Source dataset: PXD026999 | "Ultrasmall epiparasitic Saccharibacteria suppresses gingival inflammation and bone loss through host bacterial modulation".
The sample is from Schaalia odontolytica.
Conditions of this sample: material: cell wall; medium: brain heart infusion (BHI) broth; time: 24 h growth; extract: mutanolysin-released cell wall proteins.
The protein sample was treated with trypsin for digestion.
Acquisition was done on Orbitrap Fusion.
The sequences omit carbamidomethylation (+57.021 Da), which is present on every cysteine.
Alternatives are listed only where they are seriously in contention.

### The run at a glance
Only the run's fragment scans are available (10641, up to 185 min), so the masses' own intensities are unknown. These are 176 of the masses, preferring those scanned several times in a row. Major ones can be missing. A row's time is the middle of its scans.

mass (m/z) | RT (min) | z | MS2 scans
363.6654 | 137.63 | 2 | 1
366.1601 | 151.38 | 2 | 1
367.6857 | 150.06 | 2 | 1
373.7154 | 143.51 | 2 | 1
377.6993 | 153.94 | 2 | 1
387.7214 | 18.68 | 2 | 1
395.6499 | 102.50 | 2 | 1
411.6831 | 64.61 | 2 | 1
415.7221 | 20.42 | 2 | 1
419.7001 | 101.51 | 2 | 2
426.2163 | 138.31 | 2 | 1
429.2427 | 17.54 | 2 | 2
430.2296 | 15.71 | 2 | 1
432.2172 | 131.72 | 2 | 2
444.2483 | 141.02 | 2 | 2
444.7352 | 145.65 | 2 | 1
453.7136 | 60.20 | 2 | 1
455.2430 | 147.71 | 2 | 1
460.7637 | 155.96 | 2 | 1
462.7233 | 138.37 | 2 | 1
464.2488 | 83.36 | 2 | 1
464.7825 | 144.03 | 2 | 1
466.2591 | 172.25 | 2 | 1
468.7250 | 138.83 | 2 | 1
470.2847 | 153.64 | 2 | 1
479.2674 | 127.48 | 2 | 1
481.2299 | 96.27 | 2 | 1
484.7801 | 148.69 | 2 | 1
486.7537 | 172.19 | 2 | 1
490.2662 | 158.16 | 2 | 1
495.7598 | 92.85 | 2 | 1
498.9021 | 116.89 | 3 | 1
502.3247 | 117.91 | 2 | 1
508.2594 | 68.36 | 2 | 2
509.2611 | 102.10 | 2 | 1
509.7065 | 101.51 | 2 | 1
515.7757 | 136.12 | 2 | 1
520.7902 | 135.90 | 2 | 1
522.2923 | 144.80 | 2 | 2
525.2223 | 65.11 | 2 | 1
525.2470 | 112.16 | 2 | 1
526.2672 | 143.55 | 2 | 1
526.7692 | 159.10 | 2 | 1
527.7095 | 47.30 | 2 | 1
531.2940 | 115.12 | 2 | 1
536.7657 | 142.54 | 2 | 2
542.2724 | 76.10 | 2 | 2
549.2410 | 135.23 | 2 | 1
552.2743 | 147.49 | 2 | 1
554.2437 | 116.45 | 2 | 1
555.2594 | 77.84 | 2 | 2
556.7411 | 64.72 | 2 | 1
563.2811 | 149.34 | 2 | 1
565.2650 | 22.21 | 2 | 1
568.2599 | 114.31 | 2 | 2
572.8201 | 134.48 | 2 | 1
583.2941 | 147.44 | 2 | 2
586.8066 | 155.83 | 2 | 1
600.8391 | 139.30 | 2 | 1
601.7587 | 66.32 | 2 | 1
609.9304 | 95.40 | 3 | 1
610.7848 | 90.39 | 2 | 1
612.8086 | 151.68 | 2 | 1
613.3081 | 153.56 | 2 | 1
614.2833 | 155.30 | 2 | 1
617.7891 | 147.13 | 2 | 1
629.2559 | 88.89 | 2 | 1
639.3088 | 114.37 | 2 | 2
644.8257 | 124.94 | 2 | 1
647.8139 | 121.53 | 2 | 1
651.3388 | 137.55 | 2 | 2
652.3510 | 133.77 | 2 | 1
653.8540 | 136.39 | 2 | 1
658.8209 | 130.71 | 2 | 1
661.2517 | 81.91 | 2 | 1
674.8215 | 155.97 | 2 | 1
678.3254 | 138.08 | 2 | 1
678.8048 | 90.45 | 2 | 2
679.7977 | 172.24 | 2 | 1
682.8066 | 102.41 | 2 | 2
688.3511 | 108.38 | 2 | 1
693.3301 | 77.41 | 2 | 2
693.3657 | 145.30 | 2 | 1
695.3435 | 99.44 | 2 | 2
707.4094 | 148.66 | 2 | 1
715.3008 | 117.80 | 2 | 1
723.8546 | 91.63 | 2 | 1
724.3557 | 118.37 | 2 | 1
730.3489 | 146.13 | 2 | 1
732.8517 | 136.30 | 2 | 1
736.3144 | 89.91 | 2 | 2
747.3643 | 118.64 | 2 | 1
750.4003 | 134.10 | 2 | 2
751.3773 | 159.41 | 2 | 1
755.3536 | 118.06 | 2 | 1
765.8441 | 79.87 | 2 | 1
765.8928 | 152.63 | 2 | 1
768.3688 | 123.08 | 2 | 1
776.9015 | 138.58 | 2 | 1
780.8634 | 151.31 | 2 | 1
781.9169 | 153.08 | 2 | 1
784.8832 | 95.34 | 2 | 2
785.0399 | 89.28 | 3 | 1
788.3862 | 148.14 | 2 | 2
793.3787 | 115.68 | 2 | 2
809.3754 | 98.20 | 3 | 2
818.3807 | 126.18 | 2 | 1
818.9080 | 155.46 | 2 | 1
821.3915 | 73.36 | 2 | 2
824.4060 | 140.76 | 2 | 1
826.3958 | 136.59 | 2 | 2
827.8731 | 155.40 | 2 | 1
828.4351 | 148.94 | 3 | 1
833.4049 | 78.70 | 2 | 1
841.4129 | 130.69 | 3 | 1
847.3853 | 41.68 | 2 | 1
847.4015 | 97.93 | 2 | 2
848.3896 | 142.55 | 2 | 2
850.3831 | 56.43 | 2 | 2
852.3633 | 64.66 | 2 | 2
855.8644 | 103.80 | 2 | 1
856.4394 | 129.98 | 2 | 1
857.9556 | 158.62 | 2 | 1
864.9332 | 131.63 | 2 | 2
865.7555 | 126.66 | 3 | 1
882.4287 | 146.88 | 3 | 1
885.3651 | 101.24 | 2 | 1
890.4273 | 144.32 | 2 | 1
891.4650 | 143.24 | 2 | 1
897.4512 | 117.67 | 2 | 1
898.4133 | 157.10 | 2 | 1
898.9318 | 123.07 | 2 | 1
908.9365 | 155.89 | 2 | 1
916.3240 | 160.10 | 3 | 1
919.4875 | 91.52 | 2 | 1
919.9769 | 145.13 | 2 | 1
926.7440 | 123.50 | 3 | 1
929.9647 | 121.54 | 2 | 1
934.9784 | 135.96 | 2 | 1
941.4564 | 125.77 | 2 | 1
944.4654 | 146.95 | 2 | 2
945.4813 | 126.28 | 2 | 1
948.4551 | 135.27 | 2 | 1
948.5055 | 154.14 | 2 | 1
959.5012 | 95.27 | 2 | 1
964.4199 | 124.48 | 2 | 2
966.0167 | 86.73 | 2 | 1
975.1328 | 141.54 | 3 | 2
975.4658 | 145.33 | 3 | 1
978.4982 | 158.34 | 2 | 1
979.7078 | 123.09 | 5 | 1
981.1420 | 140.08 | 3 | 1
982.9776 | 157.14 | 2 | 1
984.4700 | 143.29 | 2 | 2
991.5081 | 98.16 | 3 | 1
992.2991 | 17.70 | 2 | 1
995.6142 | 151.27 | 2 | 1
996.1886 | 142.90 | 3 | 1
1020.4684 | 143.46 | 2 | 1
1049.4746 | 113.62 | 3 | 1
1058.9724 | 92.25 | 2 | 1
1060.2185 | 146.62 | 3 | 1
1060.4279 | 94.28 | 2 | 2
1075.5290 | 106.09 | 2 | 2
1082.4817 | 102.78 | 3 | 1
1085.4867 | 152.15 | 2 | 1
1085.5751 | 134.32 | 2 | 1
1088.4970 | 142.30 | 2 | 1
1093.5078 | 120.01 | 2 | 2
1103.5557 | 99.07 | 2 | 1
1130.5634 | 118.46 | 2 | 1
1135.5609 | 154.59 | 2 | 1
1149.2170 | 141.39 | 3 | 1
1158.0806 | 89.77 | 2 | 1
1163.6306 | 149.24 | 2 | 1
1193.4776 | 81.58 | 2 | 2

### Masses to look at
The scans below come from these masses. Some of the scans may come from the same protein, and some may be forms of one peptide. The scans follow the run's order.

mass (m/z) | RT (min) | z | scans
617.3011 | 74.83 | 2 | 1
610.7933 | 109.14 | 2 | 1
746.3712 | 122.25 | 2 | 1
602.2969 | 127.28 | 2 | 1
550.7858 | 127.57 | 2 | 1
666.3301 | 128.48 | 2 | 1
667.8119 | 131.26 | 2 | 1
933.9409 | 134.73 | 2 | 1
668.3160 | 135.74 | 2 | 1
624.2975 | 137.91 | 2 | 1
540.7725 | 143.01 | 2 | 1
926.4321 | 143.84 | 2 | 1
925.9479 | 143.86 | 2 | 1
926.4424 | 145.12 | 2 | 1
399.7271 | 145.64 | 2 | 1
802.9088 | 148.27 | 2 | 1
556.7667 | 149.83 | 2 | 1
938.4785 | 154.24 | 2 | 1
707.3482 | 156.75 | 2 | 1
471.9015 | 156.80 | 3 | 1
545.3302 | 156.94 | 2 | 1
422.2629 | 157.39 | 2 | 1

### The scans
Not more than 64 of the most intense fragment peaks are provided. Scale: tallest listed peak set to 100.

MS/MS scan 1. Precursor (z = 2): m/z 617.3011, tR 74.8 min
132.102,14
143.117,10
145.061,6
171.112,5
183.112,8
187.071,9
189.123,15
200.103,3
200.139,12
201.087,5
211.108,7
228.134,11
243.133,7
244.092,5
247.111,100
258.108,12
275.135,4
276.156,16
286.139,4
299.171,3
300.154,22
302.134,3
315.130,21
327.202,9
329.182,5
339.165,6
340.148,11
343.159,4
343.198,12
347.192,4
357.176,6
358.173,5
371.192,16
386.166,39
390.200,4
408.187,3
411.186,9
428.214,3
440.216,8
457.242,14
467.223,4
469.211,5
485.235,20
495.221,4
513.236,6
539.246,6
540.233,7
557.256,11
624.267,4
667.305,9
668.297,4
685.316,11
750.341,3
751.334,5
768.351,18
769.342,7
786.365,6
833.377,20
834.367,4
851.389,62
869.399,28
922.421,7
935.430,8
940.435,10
Peptide call: QVEAEQTTASGL (99%)
Protein: Co-chaperonin GroES (groS, A0A0V8RY11)
Fragment ions: 132.102: y1, 171.112: y2-H2O, 189.123: y2, 200.139: a2, 211.108: b2-NH3, 228.134: b2, 276.156: y3, 300.154: internal VEA, 329.182: a3, 339.165: b3-H2O, 340.148: b3-NH3, 347.192: y4, 357.176: b3, 411.186: b4-NH3, 428.214: b4, 539.246: b5-H2O, 540.233: b5-NH3, 557.256: b5, 667.305: b6-H2O, 685.316: b6, 768.351: b7-H2O, 769.342: b7-NH3, 786.365: b7, 869.399: b8-H2O, 940.435: b9-H2O

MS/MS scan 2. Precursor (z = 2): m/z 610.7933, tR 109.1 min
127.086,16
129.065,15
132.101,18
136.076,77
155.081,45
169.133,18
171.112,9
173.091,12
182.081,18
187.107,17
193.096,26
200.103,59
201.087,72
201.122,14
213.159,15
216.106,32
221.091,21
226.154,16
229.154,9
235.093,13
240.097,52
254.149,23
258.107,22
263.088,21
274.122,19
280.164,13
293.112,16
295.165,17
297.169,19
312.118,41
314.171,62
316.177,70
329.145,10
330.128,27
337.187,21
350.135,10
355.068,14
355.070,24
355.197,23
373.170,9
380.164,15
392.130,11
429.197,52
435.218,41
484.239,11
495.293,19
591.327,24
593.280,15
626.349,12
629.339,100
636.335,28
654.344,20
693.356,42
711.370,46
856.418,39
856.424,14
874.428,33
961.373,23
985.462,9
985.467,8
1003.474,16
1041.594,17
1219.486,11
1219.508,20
Peptide call: GPVTEGLGYEQA (99%)
Protein: Dihydrolipoyl dehydrogenase (lpdA, A0A0V8RQC8)
Fragment ions: 127.086: a2, 136.076: imm(Y), 155.081: b2, 200.103: y2-H2O, 201.087: y2-NH3, 226.154: a3, 254.149: b3, 329.145: y3-H2O, 330.128: y3-NH3, 337.187: b4-H2O, 350.135: internal GYE, 355.197: b4, 484.239: b5, 626.349: a7, 636.335: b7-H2O, 654.344: b7, 693.356: b8-H2O, 711.370: b8, 856.418: b9-H2O, 874.428: b9, 985.462: b10-H2O, 1003.474: b10

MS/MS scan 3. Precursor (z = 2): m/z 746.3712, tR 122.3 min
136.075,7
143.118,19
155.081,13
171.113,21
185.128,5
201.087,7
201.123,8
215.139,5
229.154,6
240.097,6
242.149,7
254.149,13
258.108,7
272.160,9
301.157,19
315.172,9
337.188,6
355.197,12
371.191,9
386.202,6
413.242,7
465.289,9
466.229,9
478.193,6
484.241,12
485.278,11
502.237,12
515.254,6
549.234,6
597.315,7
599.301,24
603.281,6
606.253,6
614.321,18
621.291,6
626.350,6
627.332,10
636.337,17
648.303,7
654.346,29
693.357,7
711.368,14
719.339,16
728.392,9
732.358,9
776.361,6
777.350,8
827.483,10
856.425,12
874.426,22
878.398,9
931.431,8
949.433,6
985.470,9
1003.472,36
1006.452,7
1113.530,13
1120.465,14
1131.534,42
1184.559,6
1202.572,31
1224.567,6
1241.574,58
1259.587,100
Compared with scan 2, this peptide measures about 271.16 Da heavier. Recurring here: that scan's b2, b3, b4, b5, b7, b8, b9 and b10.
Peptide call: GPVTEGLGYEQAGIT (98%)
Protein: Dihydrolipoyl dehydrogenase (lpdA, A0A0V8RQC8)
Fragment ions: 136.075: imm(Y), 143.118: internal GL-CO, 155.081: b2, 171.113: internal GL, 201.123: internal VT, 215.139: y2-H2O, 240.097: internal EQ-H2O, 242.149: internal AGI, 254.149: b3, 258.108: internal EQ, 272.160: y3-H2O, 337.188: b4-H2O, 355.197: b4, 466.229: b5-H2O, 478.193: internal GYEQ, 484.241: b5, 626.350: a7, 636.337: b7-H2O, 654.346: b7, 693.357: b8-H2O, 711.368: b8, 856.425: b9-H2O, 874.426: b9, 985.470: b10-H2O, 1003.472: b10, 1113.530: b11-H2O, 1131.534: b11, 1184.559: b12-H2O, 1202.572: b12, 1241.574: b13-H2O, 1259.587: b13

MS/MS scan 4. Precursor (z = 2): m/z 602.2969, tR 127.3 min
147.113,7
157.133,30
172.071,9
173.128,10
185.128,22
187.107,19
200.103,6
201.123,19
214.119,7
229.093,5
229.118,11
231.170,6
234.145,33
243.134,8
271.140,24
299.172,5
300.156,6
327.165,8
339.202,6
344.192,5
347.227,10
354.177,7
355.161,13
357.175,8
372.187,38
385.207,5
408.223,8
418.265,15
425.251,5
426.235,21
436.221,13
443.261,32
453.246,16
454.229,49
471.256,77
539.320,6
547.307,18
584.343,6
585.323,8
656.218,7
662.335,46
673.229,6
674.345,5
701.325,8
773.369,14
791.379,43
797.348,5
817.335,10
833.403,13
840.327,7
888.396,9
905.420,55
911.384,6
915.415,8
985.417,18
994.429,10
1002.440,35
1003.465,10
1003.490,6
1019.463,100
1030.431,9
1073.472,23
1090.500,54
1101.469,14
Peptide call: LANNEDEAISK (99%)
Protein: Dihydrolipoyl dehydrogenase (lpdA, A0A0V8RQC8)
Fragment ions: 147.113: y1, 157.133: a2, 173.128: internal IS-CO, 185.128: b2, 201.123: internal IS, 229.093: internal NN, 234.145: y2, 299.172: b3, 347.227: y3, 418.265: y4, 547.307: y5, 662.335: y6, 773.369: y7-H2O, 791.379: y7, 888.396: y8-NH3, 905.420: y8, 1002.440: y9-NH3, 1019.463: y9, 1073.472: y10-NH3, 1090.500: y10

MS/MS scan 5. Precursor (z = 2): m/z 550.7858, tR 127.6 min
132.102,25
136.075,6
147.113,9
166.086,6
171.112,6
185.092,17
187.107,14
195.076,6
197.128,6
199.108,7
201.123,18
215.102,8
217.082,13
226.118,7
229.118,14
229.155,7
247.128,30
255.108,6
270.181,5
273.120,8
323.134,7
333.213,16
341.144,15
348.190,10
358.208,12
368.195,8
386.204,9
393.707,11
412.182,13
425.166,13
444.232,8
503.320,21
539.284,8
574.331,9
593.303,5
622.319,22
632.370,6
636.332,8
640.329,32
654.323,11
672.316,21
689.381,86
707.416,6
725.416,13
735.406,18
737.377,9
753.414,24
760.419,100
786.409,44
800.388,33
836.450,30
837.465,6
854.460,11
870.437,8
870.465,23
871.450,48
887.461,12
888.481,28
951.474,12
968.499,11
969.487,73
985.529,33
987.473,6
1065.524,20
Peptide call: DPQAGEGISVK (99%)
Protein: Lipoprotein (APY09_06370, A0A0V8RSJ2)
Fragment ions: 147.113: y1, 185.092: a2, 195.076: b2-H2O, 229.155: y2-NH3, 323.134: b3-H2O, 333.213: y3, 341.144: b3, 412.182: b4, 503.320: y5, 689.381: y7, 760.419: y8, 870.465: y9-H2O, 871.450: y9-NH3, 888.481: y9, 968.499: y10-NH3, 985.529: y10

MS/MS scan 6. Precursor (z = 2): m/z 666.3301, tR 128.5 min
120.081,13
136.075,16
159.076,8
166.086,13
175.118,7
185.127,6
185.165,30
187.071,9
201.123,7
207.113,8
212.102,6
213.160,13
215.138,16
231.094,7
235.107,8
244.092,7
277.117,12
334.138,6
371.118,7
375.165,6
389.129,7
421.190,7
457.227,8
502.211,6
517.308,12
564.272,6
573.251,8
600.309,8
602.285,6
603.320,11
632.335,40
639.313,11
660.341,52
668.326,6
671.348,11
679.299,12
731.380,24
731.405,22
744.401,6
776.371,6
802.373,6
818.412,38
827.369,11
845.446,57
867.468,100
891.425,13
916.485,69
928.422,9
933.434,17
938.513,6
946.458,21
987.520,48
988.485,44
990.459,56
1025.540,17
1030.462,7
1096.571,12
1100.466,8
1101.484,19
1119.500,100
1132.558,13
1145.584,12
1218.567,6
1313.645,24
Peptide call: GEGTAANVDASIAR (99%)
Protein: Penicillin-binding protein (APY09_02750, A0A0V8RZA3)
Fragment ions: 159.076: a2, 175.118: y1, 187.071: b2, 244.092: b3, 517.308: y5, 632.335: y6, 731.405: y7, 845.446: y8, 916.485: y9, 987.520: y10, 1145.584: y12

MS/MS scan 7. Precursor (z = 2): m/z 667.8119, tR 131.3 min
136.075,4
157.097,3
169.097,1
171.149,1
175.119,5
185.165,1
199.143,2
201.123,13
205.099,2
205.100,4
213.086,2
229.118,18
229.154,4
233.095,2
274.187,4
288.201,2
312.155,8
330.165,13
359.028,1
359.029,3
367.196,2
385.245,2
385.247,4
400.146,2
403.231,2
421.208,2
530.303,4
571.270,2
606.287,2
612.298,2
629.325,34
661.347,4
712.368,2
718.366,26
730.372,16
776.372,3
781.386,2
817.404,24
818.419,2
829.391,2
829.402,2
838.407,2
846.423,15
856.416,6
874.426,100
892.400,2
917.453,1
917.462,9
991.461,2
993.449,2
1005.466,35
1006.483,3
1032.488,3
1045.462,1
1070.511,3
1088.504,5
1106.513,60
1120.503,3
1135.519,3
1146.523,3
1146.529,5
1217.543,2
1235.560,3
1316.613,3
Peptide call: VETMGSTPEEVR (90%)
Protein: DNA-binding protein (APY09_04275, A0A0V8S024)
Fragment ions: 175.119: y1, 201.123: a2, 205.100: internal TM-CO, 229.118: b2, 233.095: internal TM, 274.187: y2, 312.155: b3-H2O, 330.165: b3, 403.231: y3, 612.298: y5-NH3, 629.325: y5, 712.368: y6-H2O, 730.372: y6, 817.404: y7, 856.416: y8-H2O, 874.426: y8, 1005.466: y9, 1088.504: y10-H2O, 1106.513: y10, 1217.543: y11-H2O, 1235.560: y11

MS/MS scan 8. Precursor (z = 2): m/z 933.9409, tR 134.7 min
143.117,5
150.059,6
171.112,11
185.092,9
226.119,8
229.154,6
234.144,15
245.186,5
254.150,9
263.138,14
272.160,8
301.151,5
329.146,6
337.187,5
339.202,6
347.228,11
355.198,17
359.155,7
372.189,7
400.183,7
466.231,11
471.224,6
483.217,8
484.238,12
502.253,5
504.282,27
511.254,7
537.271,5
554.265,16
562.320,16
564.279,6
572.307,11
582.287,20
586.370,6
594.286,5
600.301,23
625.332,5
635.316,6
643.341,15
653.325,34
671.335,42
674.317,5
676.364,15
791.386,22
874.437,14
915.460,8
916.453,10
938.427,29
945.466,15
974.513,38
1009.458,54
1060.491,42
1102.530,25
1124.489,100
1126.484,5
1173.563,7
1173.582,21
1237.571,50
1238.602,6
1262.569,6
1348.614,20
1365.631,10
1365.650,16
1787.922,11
Peptide call: GLTTEQLDAM[+15.9949]DNSQLSK (99%)
Protein: Large ribosomal subunit protein uL29 (rpmC, A0A0V8RY59)
Fragment ions: 143.117: a2, 171.112: b2, 234.144: y2, 254.150: b3-H2O, 272.160: b3, 347.228: y3, 355.198: b4-H2O, 359.155: internal TEQ, 484.238: b5-H2O, 502.253: b5, 562.320: y5, 674.317: y12-H2O++, 676.364: y6, 791.386: y7, 938.427: y8, 945.466: y9-CH4SO, 1009.458: y9, 1060.491: y10-CH4SO, 1124.489: y10, 1237.571: y11, 1348.614: y12-NH3, 1365.631: y12

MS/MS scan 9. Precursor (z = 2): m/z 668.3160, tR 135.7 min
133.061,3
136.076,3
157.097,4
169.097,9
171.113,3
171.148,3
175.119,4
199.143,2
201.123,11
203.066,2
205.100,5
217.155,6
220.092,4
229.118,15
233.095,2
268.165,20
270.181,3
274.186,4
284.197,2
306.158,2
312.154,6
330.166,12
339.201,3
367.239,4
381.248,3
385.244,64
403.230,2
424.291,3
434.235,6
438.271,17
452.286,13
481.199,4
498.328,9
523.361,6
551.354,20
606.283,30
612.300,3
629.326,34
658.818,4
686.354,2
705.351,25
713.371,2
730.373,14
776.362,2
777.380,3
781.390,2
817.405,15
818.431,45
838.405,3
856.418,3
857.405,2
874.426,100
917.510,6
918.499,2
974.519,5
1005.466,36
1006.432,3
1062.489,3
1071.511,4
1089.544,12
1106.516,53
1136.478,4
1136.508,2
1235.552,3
Peptide call: VETMGSTPEEVR via the M+1 peak (99%)
Protein: DNA-binding protein (APY09_04275, A0A0V8S024)
Fragment ions: 175.119: y1, 201.123: a2, 205.100: internal TM-CO, 229.118: b2, 233.095: internal TM, 274.186: y2, 312.154: b3-H2O, 330.166: b3, 403.230: y3, 612.300: y5-NH3, 629.326: y5, 730.373: y6, 817.405: y7, 856.418: y8-H2O, 857.405: y8-NH3, 874.426: y8, 1005.466: y9, 1106.516: y10, 1235.552: y11

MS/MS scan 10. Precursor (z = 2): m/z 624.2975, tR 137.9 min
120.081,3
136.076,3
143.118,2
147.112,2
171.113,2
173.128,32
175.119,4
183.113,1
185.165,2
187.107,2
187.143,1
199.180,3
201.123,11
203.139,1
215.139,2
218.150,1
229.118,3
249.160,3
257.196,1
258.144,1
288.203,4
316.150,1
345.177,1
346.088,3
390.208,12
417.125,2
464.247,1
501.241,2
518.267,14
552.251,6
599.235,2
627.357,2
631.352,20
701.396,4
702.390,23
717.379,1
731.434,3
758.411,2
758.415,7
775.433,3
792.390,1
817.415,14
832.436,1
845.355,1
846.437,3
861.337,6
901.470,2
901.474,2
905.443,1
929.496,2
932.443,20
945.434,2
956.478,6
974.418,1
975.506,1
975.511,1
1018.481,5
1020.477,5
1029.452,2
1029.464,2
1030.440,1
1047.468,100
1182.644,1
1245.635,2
Peptide call: SIDDDALQGSAR (99%)
Protein: DNA-binding protein (APY09_04275, A0A0V8S024)
Fragment ions: 173.128: a2, 175.119: y1, 183.113: b2-H2O, 201.123: b2, 229.118: internal ID, 316.150: b3, 346.088: internal DDD, 390.208: y4, 417.125: internal DDDA, 501.241: y5-NH3, 518.267: y5, 599.235: b6-H2O, 631.352: y6, 702.390: y7, 817.415: y8, 932.443: y9, 1029.464: y10-H2O, 1030.440: y10-NH3, 1047.468: y10

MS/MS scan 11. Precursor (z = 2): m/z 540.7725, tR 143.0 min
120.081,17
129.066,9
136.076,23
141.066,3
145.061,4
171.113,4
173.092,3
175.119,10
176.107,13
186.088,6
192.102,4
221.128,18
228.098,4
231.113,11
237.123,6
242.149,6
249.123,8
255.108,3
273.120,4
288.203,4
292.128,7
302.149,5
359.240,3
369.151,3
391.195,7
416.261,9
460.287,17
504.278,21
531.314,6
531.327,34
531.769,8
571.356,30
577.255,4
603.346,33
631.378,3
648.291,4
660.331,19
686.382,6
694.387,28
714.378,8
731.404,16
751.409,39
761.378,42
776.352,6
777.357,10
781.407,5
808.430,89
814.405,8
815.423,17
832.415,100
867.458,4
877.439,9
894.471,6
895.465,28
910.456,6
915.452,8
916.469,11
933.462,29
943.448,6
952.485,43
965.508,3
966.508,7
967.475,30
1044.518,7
Peptide call: GAGSGGYATALR (90%)
Protein: Dihydrolipoyl dehydrogenase (lpdA, A0A0V8RQC8)
Fragment ions: 129.066: b2, 136.076: imm(Y), 175.119: y1, 186.088: b3, 255.108: b4-H2O, 273.120: b4, 288.203: y2, 292.128: internal GYA, 359.240: y3, 369.151: b6-H2O, 460.287: y4, 531.327: y5, 531.769: parent-H2O++, 694.387: y6, 751.409: y7, 808.430: y8, 895.465: y9, 952.485: y10

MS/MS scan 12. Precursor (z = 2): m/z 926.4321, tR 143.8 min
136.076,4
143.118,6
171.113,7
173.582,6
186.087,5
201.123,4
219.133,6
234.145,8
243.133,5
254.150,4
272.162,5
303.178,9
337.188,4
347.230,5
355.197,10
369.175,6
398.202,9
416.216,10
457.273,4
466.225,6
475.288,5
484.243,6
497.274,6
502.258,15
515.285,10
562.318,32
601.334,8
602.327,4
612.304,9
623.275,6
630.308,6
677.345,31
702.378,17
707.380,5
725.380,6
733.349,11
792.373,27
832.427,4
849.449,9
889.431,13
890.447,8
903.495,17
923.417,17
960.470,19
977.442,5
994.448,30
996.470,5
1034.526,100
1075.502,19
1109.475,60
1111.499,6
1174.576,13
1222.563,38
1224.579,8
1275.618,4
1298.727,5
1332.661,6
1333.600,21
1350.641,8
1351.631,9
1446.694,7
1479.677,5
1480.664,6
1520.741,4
Relative to scan 8, this peptide measures about 15.02 Da lighter. The peaks in common include scan 8's b2, b3, b5, y2, y3 and y5. Moved by the same mass: scan 8's y8 to 923.417, y9 to 994.448, y10 to 1109.475, y11 to 1222.563, y12 to 1350.641.
Peptide call: GLTTEQLDAMDN[+0.9840]SQLSK (99%)
Protein: Large ribosomal subunit protein uL29 (rpmC, A0A0V8RY59)
Fragment ions: 143.118: a2, 171.113: b2, 201.123: internal LS, 234.145: y2, 254.150: b3-H2O, 272.162: b3, 347.230: y3, 355.197: b4-H2O, 416.216: internal SQLS, 457.273: y4-H2O, 475.288: y4, 484.243: b5-H2O, 502.258: b5, 562.318: y5, 612.304: b6-H2O, 630.308: b6, 677.345: y6, 725.380: b7-H2O, 792.373: y7, 923.417: y8, 977.442: y9-NH3, 994.448: y9, 1109.475: y10, 1222.563: y11, 1333.600: y12-NH3, 1350.641: y12, 1479.677: y13

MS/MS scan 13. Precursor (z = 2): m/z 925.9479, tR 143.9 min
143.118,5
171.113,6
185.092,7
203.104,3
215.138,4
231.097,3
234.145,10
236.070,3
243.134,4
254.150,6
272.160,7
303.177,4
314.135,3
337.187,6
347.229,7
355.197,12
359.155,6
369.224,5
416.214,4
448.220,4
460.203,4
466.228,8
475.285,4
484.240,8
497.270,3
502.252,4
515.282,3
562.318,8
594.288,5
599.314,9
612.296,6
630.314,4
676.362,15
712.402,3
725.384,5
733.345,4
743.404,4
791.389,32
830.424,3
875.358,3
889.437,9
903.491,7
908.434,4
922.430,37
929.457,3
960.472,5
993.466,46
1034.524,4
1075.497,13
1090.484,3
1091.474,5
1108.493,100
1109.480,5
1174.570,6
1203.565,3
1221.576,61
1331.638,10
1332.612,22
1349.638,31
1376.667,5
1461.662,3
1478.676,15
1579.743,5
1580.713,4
Relative to scan 12, the neutral mass is about 0.97 Da lighter. The peaks in common include scan 12's b2, b3, b5, b6, y2, y3, y4 and y5. Moved by the same mass: that scan's y6 to 676.362, y7 to 791.389, y8 to 922.430, y9 to 993.466, y10 to 1108.493.
Peptide call: GLTTEQLDAMDNSQLSK (99%)
Protein: Large ribosomal subunit protein uL29 (rpmC, A0A0V8RY59)
Fragment ions: 143.118: a2, 171.113: b2, 185.092: internal TT-H2O, 203.104: internal TT, 215.138: internal LT, 231.097: internal TE, 234.145: y2, 254.150: b3-H2O, 272.160: b3, 347.229: y3, 355.197: b4-H2O, 359.155: internal TEQ, 416.214: internal SQLS, 460.203: internal TTEQ, 475.285: y4, 484.240: b5-H2O, 502.252: b5, 562.318: y5, 612.296: b6-H2O, 630.314: b6, 676.362: y6, 725.384: b7-H2O, 791.389: y7, 922.430: y8, 929.457: b9, 993.466: y9, 1090.484: y10-H2O, 1091.474: y10-NH3, 1108.493: y10, 1203.565: y11-H2O, 1221.576: y11, 1332.612: y12-NH3, 1349.638: y12, 1461.662: y13-NH3, 1478.676: y13

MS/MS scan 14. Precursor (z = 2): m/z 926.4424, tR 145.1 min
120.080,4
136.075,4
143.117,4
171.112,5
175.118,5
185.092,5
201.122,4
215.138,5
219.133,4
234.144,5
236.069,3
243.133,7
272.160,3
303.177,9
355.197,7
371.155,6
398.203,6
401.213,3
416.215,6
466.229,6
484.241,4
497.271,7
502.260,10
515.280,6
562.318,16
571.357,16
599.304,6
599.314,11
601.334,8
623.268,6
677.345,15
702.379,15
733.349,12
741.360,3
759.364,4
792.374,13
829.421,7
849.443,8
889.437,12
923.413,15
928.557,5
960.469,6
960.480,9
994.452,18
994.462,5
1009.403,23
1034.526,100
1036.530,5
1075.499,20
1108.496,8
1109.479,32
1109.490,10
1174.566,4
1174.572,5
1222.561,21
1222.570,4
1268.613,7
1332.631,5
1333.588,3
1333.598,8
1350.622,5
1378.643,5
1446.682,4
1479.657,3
Same precursor as scan 12. Recurring here: scan 12's y6, y7, y8, y9, y10, y11, y12 and y13.
Peptide call: GLTTEQLDAMDN[+0.9840]SQLSK (90%)
Protein: Large ribosomal subunit protein uL29 (rpmC, A0A0V8RY59)
Fragment ions: 143.117: a2, 171.112: b2, 234.144: y2, 272.160: b3, 355.197: b4-H2O, 416.215: internal SQLS, 484.241: b5-H2O, 562.318: y5, 677.345: y6, 792.374: y7, 923.413: y8, 994.452: y9, 1109.479: y10, 1222.561: y11, 1333.598: y12-NH3, 1350.622: y12, 1479.657: y13

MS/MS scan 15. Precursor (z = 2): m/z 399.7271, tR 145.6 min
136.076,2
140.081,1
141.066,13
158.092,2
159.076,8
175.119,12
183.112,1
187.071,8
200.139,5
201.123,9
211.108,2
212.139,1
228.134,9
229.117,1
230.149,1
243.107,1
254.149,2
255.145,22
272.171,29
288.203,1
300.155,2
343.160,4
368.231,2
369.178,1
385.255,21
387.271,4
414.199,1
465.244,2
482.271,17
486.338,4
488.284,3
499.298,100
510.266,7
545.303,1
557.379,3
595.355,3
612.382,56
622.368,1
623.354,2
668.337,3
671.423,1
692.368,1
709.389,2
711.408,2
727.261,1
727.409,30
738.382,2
Peptide call: ADINIPR (99%)
Protein: Dihydrolipoyl dehydrogenase (lpdA, A0A0V8RQC8)
Fragment ions: 158.092: y1-NH3, 159.076: a2, 175.119: y1, 187.071: b2, 200.139: internal IN-CO, 201.123: internal DI-CO, 228.134: internal IN, 229.117: internal DI, 255.145: y2-NH3, 272.171: y2, 300.155: b3, 343.160: internal DIN, 368.231: y3-NH3, 385.255: y3, 414.199: b4, 482.271: y4-NH3, 499.298: y4, 595.355: y5-NH3, 612.382: y5, 727.409: y6

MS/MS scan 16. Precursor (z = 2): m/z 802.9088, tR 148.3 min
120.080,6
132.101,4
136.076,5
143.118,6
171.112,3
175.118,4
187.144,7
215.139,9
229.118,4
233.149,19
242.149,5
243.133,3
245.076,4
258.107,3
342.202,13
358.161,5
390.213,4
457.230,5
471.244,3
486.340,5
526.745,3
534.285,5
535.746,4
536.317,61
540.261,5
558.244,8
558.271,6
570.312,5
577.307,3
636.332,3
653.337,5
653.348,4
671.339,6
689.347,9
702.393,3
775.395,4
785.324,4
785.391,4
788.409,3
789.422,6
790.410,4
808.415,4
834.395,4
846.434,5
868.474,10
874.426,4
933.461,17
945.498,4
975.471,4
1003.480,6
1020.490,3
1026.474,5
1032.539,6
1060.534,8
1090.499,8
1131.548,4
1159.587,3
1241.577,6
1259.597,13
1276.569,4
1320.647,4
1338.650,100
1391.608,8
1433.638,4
Relative to scan 3, this peptide measures about 113.08 Da heavier. Recurring here: scan 3's b9, b10, b11 and b13.
Peptide call: GPVTEGLGYEQAGITL (80%); else other (20%)
Protein: Dihydrolipoyl dehydrogenase (lpdA, A0A0V8RQC8), if the peptide is right
Fragment ions: 132.101: y1, 136.076: imm(Y), 215.139: y2-H2O, 233.149: y2, 636.332: b7-H2O, 846.434: a9, 874.426: b9, 933.461: y9-H2O, 1003.480: b10, 1131.548: b11, 1241.577: b13-H2O, 1259.597: b13

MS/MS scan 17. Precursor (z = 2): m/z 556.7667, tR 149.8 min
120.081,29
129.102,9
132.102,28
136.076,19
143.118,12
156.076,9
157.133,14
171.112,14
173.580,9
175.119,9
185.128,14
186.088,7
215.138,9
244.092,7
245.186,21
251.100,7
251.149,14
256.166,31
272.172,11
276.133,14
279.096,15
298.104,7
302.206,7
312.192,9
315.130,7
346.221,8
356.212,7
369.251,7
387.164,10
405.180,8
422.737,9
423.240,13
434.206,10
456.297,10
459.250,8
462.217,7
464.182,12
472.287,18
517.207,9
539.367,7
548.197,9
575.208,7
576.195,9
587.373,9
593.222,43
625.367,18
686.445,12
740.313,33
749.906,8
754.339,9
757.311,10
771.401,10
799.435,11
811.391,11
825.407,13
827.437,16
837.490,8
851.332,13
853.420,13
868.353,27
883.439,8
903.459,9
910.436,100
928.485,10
Peptide call: YDGQEFQIL (98%)
Protein: Co-chaperonin GroES (groS, A0A0V8RY11)
Fragment ions: 120.081: imm(F), 132.102: y1, 136.076: imm(Y), 245.186: y2, 251.100: a2, 279.096: b2, 315.130: internal GQE, 356.212: y3-NH3, 387.164: internal QEF-H2O, 405.180: internal QEF, 464.182: b4, 575.208: b5-H2O, 576.195: b5-NH3, 593.222: b5, 851.332: b7-NH3, 868.353: b7

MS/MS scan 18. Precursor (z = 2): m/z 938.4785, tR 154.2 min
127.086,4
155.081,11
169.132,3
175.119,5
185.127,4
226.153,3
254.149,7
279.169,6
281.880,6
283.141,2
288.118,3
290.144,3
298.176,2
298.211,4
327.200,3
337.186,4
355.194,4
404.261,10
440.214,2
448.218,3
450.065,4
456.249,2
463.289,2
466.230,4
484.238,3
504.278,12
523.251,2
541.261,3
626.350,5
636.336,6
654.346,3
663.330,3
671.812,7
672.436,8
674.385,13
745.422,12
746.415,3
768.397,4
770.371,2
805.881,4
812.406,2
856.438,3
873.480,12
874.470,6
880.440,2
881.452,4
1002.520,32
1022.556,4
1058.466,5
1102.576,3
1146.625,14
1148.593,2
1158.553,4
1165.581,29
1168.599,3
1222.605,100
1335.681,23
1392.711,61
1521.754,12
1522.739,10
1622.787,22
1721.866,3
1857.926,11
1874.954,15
Against scan 3, this peptide measures about 384.21 Da heavier. The peaks in common include scan 3's b2, b3, b4, b5 and b7.
Peptide call: GPVTEGLGYEQAGITLDR (99%)
Protein: Dihydrolipoyl dehydrogenase (lpdA, A0A0V8RQC8)
Fragment ions: 127.086: a2, 155.081: b2, 175.119: y1, 226.153: a3, 254.149: b3, 288.118: internal TEG, 290.144: y2, 298.176: internal PVT, 327.200: a4, 337.186: b4-H2O, 355.194: b4, 466.230: b5-H2O, 484.238: b5, 504.278: y4, 523.251: b6-H2O, 541.261: b6, 626.350: a7, 636.336: b7-H2O, 654.346: b7, 674.385: y6, 745.422: y7, 873.480: y8, 1002.520: y9, 1165.581: y10, 1222.605: y11, 1335.681: y12, 1392.711: y13, 1521.754: y14, 1622.787: y15, 1721.866: y16

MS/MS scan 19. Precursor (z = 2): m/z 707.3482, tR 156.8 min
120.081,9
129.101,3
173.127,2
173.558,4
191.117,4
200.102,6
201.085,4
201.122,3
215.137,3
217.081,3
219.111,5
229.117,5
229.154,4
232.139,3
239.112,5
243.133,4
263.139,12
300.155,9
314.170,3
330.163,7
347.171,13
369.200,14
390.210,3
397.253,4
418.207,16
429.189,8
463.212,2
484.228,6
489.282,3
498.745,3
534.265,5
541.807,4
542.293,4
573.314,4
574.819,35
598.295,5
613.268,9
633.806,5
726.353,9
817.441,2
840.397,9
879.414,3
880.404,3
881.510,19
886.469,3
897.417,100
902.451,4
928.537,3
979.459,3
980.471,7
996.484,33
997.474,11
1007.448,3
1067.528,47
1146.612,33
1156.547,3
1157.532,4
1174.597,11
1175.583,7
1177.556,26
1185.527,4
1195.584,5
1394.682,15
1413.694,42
Peptide call: FAQAVGNLEDHGR (99%)
Protein: Large ribosomal subunit protein uL29 (rpmC, A0A0V8RY59)
Fragment ions: 120.081: imm(F), 191.117: a2, 200.102: internal AQ, 215.137: internal LE-CO, 219.111: b2, 232.139: y2, 243.133: internal LE, 347.171: b3, 369.200: y3, 390.210: a4, 418.207: b4, 484.228: y4, 498.745: y9++, 534.265: y10++, 598.295: y11++, 613.268: y5, 633.806: y12++, 726.353: y6, 840.397: y7, 879.414: y8-H2O, 880.404: y8-NH3, 897.417: y8, 979.459: y9-NH3, 996.484: y9, 1067.528: y10, 1177.556: y11-H2O, 1195.584: y11, 1413.694: parent

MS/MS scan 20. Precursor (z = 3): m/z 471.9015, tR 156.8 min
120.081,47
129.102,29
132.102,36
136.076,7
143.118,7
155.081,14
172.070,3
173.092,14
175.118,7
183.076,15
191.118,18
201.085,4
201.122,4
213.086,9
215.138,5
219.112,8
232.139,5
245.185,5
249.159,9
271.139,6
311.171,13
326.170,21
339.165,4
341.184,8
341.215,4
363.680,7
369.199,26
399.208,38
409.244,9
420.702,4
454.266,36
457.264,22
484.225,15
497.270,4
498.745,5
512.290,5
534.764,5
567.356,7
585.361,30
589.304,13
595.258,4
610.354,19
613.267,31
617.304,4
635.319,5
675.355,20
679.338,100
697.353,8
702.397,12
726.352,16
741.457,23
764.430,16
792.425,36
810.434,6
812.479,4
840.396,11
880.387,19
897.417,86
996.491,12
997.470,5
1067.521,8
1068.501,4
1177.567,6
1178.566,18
The same neutral mass as scan 19, at another charge and at about the same time. Recurring here: that scan's y4, y5, y6, y7, y8, y9, y9++ and y10.
Peptide call: FAQAVGNLEDHGR (99%)
Protein: Large ribosomal subunit protein uL29 (rpmC, A0A0V8RY59)
Fragment ions: 120.081: imm(F), 175.118: y1, 191.118: a2, 219.112: b2, 232.139: y2, 271.139: internal AQA, 363.680: y6++, 369.199: y3, 420.702: y7++, 484.225: y4, 498.745: y9++, 595.258: y5-H2O, 613.267: y5, 726.352: y6, 840.396: y7, 880.387: y8-NH3, 897.417: y8, 996.491: y9, 1067.521: y10, 1177.567: y11-H2O

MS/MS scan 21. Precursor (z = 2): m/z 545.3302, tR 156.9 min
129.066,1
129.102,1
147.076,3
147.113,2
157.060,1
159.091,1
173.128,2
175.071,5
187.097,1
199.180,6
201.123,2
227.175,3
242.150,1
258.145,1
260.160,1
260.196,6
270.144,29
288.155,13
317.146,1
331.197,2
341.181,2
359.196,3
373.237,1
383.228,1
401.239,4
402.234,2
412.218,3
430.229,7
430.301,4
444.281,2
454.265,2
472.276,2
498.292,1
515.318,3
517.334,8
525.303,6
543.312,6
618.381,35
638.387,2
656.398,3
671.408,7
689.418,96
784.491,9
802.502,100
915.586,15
Peptide call: SSILATSGIIK (99%)
Protein: Dihydrolipoyl dehydrogenase (lpdA, A0A0V8RQC8)
Fragment ions: 129.102: y1-H2O, 147.076: a2, 147.113: y1, 157.060: b2-H2O, 173.128: internal SI-CO, 175.071: b2, 199.180: internal IL-CO, 201.123: internal SI, 227.175: internal IL, 258.145: internal SGI, 260.160: a3, 260.196: y2, 270.144: b3-H2O, 288.155: b3, 317.146: internal ATSG, 383.228: b4-H2O, 401.239: b4, 430.301: y4, 444.281: a5, 454.265: b5-H2O, 472.276: b5, 517.334: y5, 618.381: y6, 671.408: y7-H2O, 689.418: y7, 784.491: y8-H2O, 802.502: y8, 915.586: y9

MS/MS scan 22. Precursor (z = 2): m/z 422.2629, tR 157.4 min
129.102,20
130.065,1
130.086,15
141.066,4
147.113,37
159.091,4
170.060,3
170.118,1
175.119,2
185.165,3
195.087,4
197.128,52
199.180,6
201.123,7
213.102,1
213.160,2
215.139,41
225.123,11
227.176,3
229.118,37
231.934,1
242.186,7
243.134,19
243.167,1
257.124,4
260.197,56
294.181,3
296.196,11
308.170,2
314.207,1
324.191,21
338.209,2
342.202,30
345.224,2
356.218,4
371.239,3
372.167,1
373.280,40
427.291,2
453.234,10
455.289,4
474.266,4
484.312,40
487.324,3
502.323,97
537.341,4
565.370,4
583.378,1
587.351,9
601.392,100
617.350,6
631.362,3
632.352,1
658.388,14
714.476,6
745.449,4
Peptide call: ELVEILK (99%)
Protein: DNA-binding protein (APY09_04275, A0A0V8S024)
Fragment ions: 129.102: y1-H2O, 130.086: y1-NH3, 147.113: y1, 185.165: internal LV-CO, 199.180: internal IL-CO, 201.123: internal VE-CO, 213.160: internal LV, 215.139: a2, 225.123: b2-H2O, 227.176: internal IL, 229.118: internal VE, 242.186: y2-H2O, 243.134: b2, 243.167: y2-NH3, 260.197: y2, 314.207: a3, 324.191: b3-H2O, 338.209: internal EIL-H2O, 342.202: b3, 356.218: internal EIL, 373.280: y3, 453.234: b4-H2O, 455.289: internal LVEI, 484.312: y4-H2O, 502.323: y4, 583.378: y5-H2O, 601.392: y5, 714.476: y6

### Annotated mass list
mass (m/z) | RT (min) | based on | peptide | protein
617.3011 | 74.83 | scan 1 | QVEAEQTTASGL | groS
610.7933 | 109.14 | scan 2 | GPVTEGLGYEQA | lpdA
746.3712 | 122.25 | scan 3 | GPVTEGLGYEQAGIT | lpdA
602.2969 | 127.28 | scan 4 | LANNEDEAISK | lpdA
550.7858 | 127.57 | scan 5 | DPQAGEGISVK | Lipoprotein (A0A0V8RSJ2)
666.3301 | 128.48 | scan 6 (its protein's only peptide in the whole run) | GEGTAANVDASIAR | Penicillin-binding protein (A0A0V8RZA3) (rests on one peptide)
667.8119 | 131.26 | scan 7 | VETMGSTPEEVR | DNA-binding protein (A0A0V8S024)
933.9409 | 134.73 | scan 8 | GLTTEQLDAM[+15.9949]DNSQLSK | rpmC
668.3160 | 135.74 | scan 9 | VETMGSTPEEVR via the M+1 peak | DNA-binding protein (A0A0V8S024)
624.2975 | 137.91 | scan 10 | SIDDDALQGSAR | DNA-binding protein (A0A0V8S024)
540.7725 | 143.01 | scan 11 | GAGSGGYATALR | lpdA
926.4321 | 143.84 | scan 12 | GLTTEQLDAMDN[+0.9840]SQLSK | rpmC
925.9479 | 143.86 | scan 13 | GLTTEQLDAMDNSQLSK | rpmC
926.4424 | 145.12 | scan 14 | GLTTEQLDAMDN[+0.9840]SQLSK | rpmC
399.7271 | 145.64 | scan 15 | ADINIPR | lpdA
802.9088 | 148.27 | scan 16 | GPVTEGLGYEQAGITL (uncertain) | lpdA, if the peptide is right
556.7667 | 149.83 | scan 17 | YDGQEFQIL | groS
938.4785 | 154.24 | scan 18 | GPVTEGLGYEQAGITLDR | lpdA
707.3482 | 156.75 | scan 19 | FAQAVGNLEDHGR | rpmC
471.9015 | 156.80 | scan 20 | FAQAVGNLEDHGR | rpmC
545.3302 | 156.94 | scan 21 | SSILATSGIIK | lpdA
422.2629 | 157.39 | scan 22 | ELVEILK | DNA-binding protein (A0A0V8S024)

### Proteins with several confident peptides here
- Scans 1 and 17: 2 peptides of Co-chaperonin GroES (groS, A0A0V8RY11). These scans cover residues 16-27 and 79-87 of its 98 residues.
- Scans 2, 3, 4, 11, 15, 18 and 21: 7 peptides of Dihydrolipoyl dehydrogenase (lpdA, A0A0V8RQC8). These scans cover residues 12-23, 203-213, 264-281, 333-339 and 378-388 of its 457 residues. Scan 16 may belong here too.
- Scans 7, 9, 10 and 22: 3 peptides of DNA-binding protein (APY09_04275, A0A0V8S024). These scans cover residues 2-13, 32-38 and 65-76 of its 131 residues.
- Scans 8, 12, 13, 14, 19 and 20: 2 peptides of Large ribosomal subunit protein uL29 (rpmC, A0A0V8RY59). These scans cover residues 5-21 and 35-47 of its 77 residues.